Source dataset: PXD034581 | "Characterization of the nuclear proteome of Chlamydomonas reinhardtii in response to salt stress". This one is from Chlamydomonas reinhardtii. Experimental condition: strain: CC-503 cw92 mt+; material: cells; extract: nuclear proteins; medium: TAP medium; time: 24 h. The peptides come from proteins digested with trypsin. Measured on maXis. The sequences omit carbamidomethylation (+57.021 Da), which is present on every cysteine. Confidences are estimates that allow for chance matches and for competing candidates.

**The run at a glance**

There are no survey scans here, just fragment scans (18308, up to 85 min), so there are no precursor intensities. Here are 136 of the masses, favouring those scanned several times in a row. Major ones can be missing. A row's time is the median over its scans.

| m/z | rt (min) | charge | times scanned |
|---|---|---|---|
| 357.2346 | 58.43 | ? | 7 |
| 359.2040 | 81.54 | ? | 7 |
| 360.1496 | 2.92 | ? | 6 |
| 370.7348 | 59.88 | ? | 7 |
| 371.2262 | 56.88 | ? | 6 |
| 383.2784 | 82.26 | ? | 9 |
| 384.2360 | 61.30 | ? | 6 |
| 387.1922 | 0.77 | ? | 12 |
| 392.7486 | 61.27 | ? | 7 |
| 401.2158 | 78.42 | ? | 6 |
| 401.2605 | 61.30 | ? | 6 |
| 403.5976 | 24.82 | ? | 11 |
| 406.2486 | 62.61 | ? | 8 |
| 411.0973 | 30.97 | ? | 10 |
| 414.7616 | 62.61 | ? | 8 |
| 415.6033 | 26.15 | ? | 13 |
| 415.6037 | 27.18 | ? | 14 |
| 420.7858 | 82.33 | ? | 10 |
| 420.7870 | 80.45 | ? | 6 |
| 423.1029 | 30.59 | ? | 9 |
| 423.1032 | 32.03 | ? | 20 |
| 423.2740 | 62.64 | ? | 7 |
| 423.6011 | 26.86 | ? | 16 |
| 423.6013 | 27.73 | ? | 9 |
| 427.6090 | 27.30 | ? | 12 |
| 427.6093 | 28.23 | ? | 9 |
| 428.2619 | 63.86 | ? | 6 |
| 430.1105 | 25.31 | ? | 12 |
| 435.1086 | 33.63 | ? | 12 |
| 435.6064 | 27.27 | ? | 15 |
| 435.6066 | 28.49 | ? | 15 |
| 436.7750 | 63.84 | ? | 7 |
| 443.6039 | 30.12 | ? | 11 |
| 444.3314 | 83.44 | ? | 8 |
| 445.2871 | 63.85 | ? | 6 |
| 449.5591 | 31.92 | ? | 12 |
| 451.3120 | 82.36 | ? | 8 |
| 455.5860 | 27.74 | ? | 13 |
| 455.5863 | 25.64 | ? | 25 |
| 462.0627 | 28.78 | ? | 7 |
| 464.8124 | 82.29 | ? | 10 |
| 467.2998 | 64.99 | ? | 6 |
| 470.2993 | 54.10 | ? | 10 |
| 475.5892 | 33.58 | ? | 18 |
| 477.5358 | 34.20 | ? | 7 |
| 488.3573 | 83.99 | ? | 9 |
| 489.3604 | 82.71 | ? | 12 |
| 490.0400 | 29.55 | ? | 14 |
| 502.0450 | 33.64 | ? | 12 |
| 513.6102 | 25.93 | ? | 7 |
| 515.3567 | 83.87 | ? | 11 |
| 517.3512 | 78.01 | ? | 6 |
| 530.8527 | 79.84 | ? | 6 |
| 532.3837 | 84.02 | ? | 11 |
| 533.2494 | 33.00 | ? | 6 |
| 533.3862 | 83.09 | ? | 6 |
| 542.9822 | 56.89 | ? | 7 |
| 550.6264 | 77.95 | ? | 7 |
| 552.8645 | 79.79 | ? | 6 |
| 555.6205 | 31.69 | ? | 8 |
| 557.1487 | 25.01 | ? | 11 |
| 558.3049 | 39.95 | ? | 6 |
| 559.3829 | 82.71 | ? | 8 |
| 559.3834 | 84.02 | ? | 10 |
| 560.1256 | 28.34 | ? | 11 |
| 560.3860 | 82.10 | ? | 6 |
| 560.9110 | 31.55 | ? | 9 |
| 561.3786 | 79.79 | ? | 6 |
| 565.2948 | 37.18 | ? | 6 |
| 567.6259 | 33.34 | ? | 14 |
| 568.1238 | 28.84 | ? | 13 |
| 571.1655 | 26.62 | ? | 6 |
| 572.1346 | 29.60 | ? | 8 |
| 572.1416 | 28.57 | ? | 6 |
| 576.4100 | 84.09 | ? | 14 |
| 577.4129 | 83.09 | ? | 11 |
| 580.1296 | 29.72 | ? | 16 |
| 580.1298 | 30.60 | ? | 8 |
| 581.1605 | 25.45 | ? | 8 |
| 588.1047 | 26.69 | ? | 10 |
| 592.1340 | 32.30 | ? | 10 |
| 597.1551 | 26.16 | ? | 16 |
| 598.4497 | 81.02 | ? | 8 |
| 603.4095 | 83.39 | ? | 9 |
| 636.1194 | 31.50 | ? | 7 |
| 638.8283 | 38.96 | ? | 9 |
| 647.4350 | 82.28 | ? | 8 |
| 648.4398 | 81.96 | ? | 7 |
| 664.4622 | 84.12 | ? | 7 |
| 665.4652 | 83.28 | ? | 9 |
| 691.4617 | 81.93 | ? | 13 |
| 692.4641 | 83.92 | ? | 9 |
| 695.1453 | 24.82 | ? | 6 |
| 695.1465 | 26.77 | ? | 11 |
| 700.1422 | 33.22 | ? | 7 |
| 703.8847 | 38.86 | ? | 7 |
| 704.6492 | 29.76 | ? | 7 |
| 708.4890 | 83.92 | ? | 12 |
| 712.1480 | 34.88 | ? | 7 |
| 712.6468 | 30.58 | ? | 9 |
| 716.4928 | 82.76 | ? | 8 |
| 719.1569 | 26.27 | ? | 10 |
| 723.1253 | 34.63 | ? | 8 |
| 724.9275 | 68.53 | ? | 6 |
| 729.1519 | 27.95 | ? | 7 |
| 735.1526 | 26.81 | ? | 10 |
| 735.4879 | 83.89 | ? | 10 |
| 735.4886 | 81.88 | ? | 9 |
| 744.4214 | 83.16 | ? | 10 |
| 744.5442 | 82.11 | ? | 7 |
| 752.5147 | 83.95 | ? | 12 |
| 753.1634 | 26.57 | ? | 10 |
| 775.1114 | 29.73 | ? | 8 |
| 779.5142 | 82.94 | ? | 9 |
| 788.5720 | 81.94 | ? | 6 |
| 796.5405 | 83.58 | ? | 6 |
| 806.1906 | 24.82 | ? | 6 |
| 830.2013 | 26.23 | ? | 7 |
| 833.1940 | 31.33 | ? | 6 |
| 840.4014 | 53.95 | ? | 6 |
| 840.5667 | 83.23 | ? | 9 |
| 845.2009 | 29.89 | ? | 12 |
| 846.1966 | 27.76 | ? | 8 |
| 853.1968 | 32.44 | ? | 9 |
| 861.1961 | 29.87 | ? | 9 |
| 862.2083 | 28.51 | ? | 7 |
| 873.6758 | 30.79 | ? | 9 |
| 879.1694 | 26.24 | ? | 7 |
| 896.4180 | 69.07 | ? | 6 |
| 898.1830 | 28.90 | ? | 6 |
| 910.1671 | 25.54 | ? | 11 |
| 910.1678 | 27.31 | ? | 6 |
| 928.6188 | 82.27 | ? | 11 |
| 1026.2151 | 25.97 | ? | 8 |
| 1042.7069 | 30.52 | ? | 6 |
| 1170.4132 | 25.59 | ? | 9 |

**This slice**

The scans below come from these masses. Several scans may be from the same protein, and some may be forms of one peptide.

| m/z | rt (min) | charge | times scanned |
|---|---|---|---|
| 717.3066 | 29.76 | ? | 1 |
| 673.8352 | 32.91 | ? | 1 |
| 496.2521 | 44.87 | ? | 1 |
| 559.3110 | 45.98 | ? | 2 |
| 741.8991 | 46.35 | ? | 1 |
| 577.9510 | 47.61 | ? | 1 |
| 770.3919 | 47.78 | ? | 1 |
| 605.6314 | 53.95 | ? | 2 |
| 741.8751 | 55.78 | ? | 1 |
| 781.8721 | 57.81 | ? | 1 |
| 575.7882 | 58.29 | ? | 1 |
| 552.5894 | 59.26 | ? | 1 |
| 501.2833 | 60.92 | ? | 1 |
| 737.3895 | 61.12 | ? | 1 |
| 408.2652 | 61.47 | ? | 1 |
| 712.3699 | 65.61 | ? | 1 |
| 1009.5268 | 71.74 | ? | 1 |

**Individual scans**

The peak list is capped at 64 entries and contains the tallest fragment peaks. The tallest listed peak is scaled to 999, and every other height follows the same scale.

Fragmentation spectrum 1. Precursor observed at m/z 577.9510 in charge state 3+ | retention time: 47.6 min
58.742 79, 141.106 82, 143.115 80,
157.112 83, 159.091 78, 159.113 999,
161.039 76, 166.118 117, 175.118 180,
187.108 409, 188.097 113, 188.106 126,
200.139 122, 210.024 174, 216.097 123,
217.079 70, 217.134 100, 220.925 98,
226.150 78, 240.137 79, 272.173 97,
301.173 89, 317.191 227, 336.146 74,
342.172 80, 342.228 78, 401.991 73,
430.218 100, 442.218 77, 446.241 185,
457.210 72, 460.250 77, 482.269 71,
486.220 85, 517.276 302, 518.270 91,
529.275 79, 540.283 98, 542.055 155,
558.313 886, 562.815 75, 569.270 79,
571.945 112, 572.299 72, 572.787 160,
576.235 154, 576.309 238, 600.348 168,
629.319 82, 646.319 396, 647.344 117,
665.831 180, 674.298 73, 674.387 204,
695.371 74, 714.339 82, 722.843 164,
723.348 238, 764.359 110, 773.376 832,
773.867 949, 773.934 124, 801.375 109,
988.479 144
Annotation: 159.113: a2 | 773.376: y13^2+ | 187.108: b2 | 646.319: y6 | 517.276: y5 | 723.348: y12^2+ 13C | 317.191: y3 | 446.241: y4 | 175.118: y1 | 665.831: y11^2+ | 722.843: y12^2+ | 572.787: y10^2+ | 988.479: y9 | 216.097: int TN | 571.945: precursor-H2O^3+ | 764.359: y13-H2O^2+ | 486.220: y9-NH3^2+ | 714.339: y12-NH3^2+ | 159.091: Imm-W
Peptide call: SVTNWRDQVEAEAAR
Match probability: 99%
Runners-up: -

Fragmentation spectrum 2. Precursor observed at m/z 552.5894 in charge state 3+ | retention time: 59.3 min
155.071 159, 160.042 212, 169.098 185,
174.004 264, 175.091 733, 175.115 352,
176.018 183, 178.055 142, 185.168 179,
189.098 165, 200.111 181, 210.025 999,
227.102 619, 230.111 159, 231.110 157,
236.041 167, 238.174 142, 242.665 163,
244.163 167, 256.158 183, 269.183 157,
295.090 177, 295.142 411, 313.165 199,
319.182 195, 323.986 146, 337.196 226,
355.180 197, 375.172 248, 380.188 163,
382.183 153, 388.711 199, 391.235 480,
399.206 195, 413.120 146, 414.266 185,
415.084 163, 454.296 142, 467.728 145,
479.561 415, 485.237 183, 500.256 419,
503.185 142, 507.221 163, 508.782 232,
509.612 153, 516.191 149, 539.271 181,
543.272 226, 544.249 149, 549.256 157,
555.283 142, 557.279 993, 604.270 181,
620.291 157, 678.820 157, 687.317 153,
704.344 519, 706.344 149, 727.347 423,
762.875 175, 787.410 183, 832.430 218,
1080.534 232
Annotation: 557.279: y5 | 175.091: a2 | 704.344: y6 | 727.347: y12^2+ | 500.256: y4 | 175.115: y1 | 1080.534: y9 | 399.206: y3 | 485.237: y12^3+ | 200.111: y3^2+ | 539.271: y5-H2O | 762.875: y13^2+ | 678.820: y11^2+ | 382.183: y3-NH3 | 687.317: y6-NH3
Peptide call: MAPEFFTQFGTSHR
Match probability: 99%
Runners-up: -

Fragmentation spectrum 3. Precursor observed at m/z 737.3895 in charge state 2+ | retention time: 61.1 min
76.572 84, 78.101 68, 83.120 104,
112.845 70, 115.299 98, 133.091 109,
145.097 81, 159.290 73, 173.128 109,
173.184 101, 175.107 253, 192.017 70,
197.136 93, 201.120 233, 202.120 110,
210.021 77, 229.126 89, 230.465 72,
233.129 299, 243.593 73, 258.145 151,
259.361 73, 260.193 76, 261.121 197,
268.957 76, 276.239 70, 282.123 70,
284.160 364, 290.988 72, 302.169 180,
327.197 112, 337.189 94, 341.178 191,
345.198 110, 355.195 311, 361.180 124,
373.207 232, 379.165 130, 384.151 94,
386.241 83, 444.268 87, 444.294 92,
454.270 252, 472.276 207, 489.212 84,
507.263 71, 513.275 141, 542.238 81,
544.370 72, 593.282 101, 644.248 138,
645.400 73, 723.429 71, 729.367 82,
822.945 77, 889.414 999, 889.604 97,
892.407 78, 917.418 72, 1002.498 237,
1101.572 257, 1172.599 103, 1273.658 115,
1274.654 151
Annotation: 889.414: y7 | 284.160: b3-H2O | 355.195: b4-H2O | 233.129: int PY-CO | 1101.572: y9 | 454.270: b5-H2O | 1002.498: y8 | 201.120: b2 | 373.207: b4 | 472.276: b5 | 261.121: int PY | 302.169: b3 | 1274.654: y11 13C | 1273.658: y11 | 173.128: a2 | 1172.599: y10 | 384.151: int YYG | 229.126: y2-NH3
Peptide call: SITAVIPYYGYAR
Match probability: 90%
Runners-up: -

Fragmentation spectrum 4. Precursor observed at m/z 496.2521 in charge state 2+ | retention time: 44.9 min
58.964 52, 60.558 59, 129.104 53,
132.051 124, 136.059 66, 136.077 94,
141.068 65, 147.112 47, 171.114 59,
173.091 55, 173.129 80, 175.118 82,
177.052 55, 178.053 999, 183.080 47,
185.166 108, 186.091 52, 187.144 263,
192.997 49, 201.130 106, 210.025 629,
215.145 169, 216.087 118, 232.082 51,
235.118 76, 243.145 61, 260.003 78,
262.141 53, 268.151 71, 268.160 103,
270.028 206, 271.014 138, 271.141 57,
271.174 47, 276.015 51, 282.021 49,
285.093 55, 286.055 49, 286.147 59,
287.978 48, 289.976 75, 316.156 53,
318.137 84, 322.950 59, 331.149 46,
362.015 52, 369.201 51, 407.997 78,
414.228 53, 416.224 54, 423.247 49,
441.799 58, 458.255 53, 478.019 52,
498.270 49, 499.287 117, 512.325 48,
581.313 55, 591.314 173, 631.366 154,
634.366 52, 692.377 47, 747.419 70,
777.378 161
Annotation: 187.144: a2 | 591.314: y5 | 777.378: y7 | 268.160: b3-H2O | 175.118: y1
Peptide call: TLADELSSR
Match probability: 90%
Runners-up: -

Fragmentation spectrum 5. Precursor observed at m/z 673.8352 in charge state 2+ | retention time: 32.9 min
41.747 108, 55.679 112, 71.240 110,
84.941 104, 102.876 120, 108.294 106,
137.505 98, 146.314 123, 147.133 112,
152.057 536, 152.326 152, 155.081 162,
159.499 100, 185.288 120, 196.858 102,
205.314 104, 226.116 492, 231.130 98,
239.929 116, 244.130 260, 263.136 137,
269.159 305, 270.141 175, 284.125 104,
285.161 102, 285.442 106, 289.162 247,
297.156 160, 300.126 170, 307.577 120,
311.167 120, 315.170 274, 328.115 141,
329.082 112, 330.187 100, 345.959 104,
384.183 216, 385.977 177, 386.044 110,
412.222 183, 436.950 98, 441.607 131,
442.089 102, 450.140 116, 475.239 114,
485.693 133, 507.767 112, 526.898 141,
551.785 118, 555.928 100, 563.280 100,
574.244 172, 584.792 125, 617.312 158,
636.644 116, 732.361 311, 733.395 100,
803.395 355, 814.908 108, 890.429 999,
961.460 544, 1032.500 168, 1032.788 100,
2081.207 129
Annotation: 890.429: y9 | 961.460: y10 | 226.116: b3-H2O | 803.395: y8 | 732.361: y7 | 315.170: b4 | 244.130: b3 | 289.162: y2 | 1032.500: y11 | 297.156: b4-H2O
Peptide call: AATAAASADASAVNR
Match probability: 99%
Runners-up: -

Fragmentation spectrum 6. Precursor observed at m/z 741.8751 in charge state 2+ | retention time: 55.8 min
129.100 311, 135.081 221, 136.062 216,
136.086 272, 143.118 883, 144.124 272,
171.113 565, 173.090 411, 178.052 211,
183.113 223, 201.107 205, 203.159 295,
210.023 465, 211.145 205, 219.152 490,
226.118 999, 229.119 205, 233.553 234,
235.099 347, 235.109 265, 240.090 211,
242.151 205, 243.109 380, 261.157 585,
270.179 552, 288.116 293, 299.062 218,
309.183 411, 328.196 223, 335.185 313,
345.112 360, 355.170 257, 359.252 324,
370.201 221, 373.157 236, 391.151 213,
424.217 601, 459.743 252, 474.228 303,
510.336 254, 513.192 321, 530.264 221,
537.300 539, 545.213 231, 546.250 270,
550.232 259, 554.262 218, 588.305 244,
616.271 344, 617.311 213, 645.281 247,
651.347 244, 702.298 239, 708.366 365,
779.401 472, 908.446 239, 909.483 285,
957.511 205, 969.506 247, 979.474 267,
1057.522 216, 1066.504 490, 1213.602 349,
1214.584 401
Annotation: 143.118: a2 | 424.217: y3 | 261.157: y2 | 171.113: b2 | 270.179: b3 | 537.300: y4 | 1066.504: y10 | 779.401: y7 | 243.109: int AGN | 708.366: y6 | 1213.602: y11 | 129.100: y1-H2O | 288.116: int SAE | 979.474: y9 | 651.347: y5 | 908.446: y8
Peptide call: GIVFSAEAGNLYNK
Match probability: 90%
Runners-up: -

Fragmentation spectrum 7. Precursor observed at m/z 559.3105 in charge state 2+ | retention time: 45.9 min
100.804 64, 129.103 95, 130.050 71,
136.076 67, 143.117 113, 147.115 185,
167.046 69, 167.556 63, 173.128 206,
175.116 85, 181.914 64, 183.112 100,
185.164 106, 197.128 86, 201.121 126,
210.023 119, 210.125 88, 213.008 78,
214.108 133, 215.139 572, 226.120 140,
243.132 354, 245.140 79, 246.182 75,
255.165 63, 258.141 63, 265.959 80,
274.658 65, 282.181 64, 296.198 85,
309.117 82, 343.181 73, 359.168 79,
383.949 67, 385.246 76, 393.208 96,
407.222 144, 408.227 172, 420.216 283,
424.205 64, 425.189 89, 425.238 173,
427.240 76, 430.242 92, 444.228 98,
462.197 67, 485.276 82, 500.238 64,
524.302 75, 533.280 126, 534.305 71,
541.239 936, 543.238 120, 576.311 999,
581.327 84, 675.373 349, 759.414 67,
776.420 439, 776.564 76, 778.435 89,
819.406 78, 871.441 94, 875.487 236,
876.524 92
Annotation: 215.139: a2 | 776.420: y8 | 243.132: b2 | 675.373: y7 | 420.216: y4 | 875.487: y9 | 425.238: b4-H2O | 175.116: y1 | 581.327: b6-H2O | 524.302: b5-H2O | 258.141: int TVG
Peptide call: ELVTVGVSASR
Match probability: 95%
Runners-up: -

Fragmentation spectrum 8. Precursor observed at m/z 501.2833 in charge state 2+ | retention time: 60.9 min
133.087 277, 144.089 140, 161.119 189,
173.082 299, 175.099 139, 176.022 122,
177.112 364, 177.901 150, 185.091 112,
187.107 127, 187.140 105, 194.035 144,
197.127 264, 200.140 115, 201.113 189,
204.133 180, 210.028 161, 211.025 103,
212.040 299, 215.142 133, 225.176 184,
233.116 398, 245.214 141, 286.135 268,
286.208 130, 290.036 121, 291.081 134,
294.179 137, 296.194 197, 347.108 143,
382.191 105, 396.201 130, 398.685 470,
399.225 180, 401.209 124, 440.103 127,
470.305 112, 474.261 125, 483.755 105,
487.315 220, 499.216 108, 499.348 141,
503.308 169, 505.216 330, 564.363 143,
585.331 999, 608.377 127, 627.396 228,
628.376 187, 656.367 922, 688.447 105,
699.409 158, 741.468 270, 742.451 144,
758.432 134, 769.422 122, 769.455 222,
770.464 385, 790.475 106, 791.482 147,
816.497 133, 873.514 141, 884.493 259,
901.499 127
Annotation: 585.331: b5 | 656.367: b6 | 233.116: y2 | 884.493: b8 | 769.455: b7 | 628.376: a6 | 399.225: y4-H2O | 470.305: b4
Peptide call: RLSLDALDV
Match probability: 95%
Runners-up: -

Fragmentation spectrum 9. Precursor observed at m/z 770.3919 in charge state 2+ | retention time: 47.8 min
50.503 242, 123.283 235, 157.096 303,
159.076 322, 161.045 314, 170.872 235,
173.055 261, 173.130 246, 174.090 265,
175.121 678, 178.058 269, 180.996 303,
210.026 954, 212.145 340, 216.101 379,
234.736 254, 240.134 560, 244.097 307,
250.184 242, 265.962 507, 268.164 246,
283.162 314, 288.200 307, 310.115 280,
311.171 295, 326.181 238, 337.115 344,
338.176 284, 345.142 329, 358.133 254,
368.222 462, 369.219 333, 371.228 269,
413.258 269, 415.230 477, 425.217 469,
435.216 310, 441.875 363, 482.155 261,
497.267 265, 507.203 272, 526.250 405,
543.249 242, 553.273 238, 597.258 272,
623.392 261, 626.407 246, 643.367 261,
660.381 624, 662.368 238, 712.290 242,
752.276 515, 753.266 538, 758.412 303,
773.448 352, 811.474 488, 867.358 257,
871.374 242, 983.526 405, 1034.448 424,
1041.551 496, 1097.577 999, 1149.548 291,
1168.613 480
Annotation: 1097.577: y13 | 175.121: y1 | 811.474: y9 | 1168.613: y14 | 425.217: b6-H2O | 368.222: y3-NH3 | 983.526: y11 | 288.200: y2 | 626.407: y6
Peptide call: GGVSAAGGGDGAGAGLPLR
Match probability: 90%
Runners-up: -

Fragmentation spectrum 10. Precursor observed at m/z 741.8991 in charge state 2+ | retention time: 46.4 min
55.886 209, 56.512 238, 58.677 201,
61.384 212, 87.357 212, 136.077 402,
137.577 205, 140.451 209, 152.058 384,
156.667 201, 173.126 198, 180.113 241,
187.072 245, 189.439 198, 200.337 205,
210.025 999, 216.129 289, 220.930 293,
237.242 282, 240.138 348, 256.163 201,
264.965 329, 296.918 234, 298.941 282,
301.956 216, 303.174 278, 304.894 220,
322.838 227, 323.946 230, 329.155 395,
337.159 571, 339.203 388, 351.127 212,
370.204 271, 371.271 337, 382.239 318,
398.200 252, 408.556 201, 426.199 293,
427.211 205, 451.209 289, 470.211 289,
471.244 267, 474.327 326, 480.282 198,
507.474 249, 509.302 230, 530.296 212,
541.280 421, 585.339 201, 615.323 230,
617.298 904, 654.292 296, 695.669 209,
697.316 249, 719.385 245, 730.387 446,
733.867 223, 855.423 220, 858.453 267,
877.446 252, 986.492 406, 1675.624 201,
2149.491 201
Annotation: 617.298: y5 | 730.387: y6 | 986.492: y8 | 303.174: y2 | 858.453: y7 | 256.163: b3 | 480.282: b5-NH3
Peptide call: VGVLQQQLGEQQR
Match probability: 70%
Runners-up: -

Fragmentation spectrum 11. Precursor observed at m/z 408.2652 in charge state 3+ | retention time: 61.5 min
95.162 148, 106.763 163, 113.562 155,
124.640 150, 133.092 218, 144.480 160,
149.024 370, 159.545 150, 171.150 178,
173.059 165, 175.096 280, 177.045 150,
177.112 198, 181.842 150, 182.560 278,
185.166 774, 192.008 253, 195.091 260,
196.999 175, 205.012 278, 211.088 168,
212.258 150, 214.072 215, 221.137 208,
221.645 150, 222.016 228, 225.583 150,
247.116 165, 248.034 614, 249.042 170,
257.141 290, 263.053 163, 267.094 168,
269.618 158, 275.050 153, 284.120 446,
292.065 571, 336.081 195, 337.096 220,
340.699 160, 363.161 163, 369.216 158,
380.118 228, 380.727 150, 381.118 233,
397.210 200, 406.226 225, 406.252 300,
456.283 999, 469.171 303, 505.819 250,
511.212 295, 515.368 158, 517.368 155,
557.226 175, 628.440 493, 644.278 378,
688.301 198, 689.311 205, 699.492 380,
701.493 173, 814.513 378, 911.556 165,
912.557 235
Annotation: 456.283: y8^2+ | 185.166: a2 | 628.440: y5 | 284.120: int PDA | 699.492: y6 | 814.513: y7 | 505.819: y9^2+ | 911.556: y8 | 515.368: y4
Peptide call: LVVPDALKVLR
Match probability: 99%
Runners-up: -

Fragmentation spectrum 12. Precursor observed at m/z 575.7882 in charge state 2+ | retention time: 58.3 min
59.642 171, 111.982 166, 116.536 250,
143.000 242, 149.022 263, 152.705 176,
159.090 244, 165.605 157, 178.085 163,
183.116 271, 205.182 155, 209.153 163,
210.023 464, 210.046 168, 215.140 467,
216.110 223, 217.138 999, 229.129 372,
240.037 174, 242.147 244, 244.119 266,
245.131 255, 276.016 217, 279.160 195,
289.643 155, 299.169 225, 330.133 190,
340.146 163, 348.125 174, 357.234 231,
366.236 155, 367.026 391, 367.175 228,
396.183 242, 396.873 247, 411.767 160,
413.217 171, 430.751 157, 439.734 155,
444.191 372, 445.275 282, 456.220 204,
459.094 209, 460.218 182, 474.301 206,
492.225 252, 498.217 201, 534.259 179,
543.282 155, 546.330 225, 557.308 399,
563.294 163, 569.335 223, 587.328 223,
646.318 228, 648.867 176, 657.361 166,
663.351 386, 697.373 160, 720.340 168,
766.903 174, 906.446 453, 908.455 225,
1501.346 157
Annotation: 217.138: a2 | 906.446: y8 | 663.351: y6 | 445.275: y4 | 245.131: b2 | 159.090: Imm-W | 646.318: y6-NH3
Peptide call: MIGWMSVAQK
Match probability: 90%
Runners-up: -

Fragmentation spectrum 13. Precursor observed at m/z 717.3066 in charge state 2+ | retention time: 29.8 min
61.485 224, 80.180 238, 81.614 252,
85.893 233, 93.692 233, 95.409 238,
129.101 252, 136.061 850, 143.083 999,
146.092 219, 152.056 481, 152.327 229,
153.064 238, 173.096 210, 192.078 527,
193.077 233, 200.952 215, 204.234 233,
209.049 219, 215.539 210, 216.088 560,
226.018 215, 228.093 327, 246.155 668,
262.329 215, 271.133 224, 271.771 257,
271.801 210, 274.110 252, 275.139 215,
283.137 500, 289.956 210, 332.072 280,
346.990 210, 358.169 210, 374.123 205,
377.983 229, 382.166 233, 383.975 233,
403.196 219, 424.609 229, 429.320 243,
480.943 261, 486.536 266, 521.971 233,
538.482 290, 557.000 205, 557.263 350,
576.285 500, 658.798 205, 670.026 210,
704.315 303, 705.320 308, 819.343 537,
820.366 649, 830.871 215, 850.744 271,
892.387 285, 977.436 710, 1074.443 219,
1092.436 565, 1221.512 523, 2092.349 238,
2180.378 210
Annotation: 143.083: b2 | 246.155: y2 | 1092.436: y10 | 819.343: y7 | 557.263: y5-H2O | 704.315: y6 | 1074.443: y10-H2O | 358.169: y3-NH3
Peptide call: AAAGADSADEEAEAR
Match probability: 90%
Runners-up: -

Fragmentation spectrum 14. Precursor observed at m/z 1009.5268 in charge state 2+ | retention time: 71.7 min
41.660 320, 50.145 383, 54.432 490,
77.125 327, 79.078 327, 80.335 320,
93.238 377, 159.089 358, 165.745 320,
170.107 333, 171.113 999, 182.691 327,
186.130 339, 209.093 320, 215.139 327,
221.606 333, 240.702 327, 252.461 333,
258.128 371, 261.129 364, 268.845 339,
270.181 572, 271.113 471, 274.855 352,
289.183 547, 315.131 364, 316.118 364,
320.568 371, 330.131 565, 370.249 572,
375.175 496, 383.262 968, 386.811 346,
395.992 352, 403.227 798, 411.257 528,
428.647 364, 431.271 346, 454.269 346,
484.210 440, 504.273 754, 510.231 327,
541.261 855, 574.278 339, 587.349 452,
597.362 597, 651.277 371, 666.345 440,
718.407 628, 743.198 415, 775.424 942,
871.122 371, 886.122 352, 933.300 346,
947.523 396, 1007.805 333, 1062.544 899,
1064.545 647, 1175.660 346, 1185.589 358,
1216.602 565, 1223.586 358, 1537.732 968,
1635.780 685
Annotation: 171.113: b2 | 383.262: b4 | 775.424: y8 | 1062.544: y11 | 403.227: y4 | 504.273: y5 | 1635.780: y16 | 718.407: y7 | 597.362: b6 | 270.181: b3 | 289.183: y3 | 947.523: y10
Peptide call: VAVLVDDMIDTAGTITNAAK
Match probability: 99%
Runners-up: -

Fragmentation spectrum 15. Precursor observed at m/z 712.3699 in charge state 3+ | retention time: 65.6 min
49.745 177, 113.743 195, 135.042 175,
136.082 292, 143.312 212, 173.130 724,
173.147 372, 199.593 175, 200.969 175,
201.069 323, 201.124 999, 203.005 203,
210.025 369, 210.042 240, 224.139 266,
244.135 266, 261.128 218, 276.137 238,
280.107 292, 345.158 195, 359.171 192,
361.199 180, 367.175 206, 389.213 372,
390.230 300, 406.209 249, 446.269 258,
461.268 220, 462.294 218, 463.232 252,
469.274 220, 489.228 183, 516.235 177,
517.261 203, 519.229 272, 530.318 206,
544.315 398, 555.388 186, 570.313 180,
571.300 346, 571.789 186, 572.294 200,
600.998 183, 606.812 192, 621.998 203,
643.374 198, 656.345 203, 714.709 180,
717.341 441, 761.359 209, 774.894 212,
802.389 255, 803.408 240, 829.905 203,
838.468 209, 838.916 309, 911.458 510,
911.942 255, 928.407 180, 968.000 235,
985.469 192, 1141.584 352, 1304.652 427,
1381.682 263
Annotation: 201.124: b2 | 173.130: a2 | 911.458: y15^2+ | 717.341: y12^2+ | 1304.652: y11 | 544.315: y5 | 1141.584: y10 | 571.300: y10^2+ | 968.000: y16^2+ | 656.345: y6-NH3
Peptide call: SLLFQIEYPEIEEGSKPR
Match probability: 90%
Runners-up: -

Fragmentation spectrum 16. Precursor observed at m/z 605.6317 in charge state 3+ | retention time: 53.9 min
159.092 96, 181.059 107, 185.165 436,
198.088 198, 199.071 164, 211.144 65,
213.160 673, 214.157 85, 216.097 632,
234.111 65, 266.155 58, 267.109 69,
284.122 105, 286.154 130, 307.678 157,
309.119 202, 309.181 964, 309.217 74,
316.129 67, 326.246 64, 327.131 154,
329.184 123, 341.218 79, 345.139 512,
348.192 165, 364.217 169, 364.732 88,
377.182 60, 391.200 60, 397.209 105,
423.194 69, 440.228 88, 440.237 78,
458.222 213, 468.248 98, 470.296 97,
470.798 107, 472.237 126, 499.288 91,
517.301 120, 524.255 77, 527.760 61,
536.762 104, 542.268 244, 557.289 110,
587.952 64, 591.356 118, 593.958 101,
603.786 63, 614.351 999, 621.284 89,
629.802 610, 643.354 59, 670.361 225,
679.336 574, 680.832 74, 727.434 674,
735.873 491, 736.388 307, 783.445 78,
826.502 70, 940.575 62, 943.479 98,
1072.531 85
Annotation: 629.802: y10^2+ | 679.336: y11^2+ | 345.139: b3 | 735.873: y12^2+ | 542.268: y5 | 670.361: y6 | 458.222: b4 | 348.192: y3 | 199.071: b2-H2O | 327.131: b3-H2O | 472.237: y8^2+ | 329.184: int SQL | 557.289: b5 | 536.762: y9^2+ | 943.479: y8 | 159.092: Imm-W | 621.284: y10-NH3^2+ | 1072.531: y9 | 341.218: int QLV | 783.445: y7 | 524.255: y5-H2O | 527.760: y9-H2O^2+
Peptide call: (+42.01)-SSQLVWECIKGHNSK
Match probability: 99%
Runners-up: -

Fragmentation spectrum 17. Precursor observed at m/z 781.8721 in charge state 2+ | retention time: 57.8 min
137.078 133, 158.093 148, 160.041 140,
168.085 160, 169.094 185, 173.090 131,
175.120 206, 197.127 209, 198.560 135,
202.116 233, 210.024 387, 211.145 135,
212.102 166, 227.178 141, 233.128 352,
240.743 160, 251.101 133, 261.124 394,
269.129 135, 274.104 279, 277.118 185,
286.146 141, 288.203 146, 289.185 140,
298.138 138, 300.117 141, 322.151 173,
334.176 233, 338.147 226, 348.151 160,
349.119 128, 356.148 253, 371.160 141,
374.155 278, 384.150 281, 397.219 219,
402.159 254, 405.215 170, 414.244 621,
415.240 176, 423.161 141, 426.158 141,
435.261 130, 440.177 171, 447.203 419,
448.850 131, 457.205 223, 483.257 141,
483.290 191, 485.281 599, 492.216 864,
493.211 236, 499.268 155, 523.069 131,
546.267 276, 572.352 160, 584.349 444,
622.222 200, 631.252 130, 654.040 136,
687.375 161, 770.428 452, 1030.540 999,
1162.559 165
Annotation: 1030.540: y9 | 414.244: y4 | 485.281: y5 | 770.428: y7 | 584.349: y6 | 447.203: int PYW | 384.150: b5-H2O | 274.104: int TGD | 546.267: int PYWV | 402.159: b5 | 202.116: a3 | 397.219: y4-NH3 | 175.120: y1 | 212.102: b3-H2O | 158.093: y1-NH3
Peptide call: GATGDMPYWVAPAAR
Match probability: 99%
Runners-up: -

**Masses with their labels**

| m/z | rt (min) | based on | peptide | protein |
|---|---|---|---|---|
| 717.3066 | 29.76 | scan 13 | AAAGADSADEEAEAR | Rhodanese domain-containing protein (A0A2K3DG19) |
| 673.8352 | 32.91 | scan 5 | AATAAASADASAVNR | Rhodanese domain-containing protein (A0A2K3DG19) |
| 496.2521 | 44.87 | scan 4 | TLADELSSR | Uncharacterized protein (A8JHR6) |
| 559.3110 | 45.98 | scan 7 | ELVTVGVSASR | Rhodanese domain-containing protein (A0A2K3DG19) |
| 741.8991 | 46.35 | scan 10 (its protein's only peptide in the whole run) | VGVLQQQLGEQQR (uncertain) | Uncharacterized protein (A0A2K3E815), if the peptide is right (rests on one peptide) |
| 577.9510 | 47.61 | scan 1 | SVTNWRDQVEAEAAR | Rhodanese domain-containing protein (A0A2K3DG19) |
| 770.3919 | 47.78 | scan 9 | GGVSAAGGGDGAGAGLPLR | Uncharacterized protein (A8JHR6) |
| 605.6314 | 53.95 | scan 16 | (+42.01)-SSQLVWECIKGHNSK | Ribosomal eL28/Mak16 domain-containing protein (A0A2K3D7C4) |
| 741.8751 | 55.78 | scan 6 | GIVFSAEAGNLYNK | Ribosomal eL28/Mak16 domain-containing protein (A0A2K3D7C4) |
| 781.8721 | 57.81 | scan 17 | GATGDMPYWVAPAAR | WHIM1 domain-containing protein (A0A2K3E5S6) |
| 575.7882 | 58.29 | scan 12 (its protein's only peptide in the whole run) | MIGWMSVAQK | 2-isopropylmalate synthase (A0A2K3DMI3) (rests on one peptide) |
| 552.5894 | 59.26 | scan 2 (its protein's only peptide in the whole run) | MAPEFFTQFGTSHR | RIB43a (rests on one peptide) |
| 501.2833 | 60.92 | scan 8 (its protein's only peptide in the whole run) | RLSLDALDV | DNA topoisomerase 2 (A0A2K3DAH5) (rests on one peptide) |
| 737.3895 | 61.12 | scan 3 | SITAVIPYYGYAR | ribose-phosphate diphosphokinase (A0A2K3DHX3) |
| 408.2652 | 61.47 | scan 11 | LVVPDALKVLR | 60S ribosomal protein L13a (A0A2K3D4X3) |
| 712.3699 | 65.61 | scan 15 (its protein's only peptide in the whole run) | SLLFQIEYPEIEEGSKPR | SPL2m (rests on one peptide) |
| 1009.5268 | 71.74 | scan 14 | VAVLVDDMIDTAGTITNAAK | ribose-phosphate diphosphokinase (A0A2K3DHX3) |

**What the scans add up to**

- Scans 1, 5, 7 and 13: 4 peptides of Rhodanese domain-containing protein (CHLRE_09g416850v5, A0A2K3DG19). These scans cover residues 1342-1371, 1451-1465 and 1471-1481 of its 1690 residues.
- Scans 3 and 14: 2 peptides of ribose-phosphate diphosphokinase (CHLRE_08g378850v5, A0A2K3DHX3). These scans cover residues 186-198 and 318-337 of its 416 residues.
- Scans 4 and 9: 2 peptides of Uncharacterized protein (CHLRE_12g485000v5, A8JHR6). These scans cover residues 16-24 and 377-395 of its 471 residues.
- Scans 6 and 16: 2 peptides of Ribosomal eL28/Mak16 domain-containing protein (CHLRE_11g467578v5, A0A2K3D7C4). These scans cover residues 2-16 and 23-36 of its 126 residues.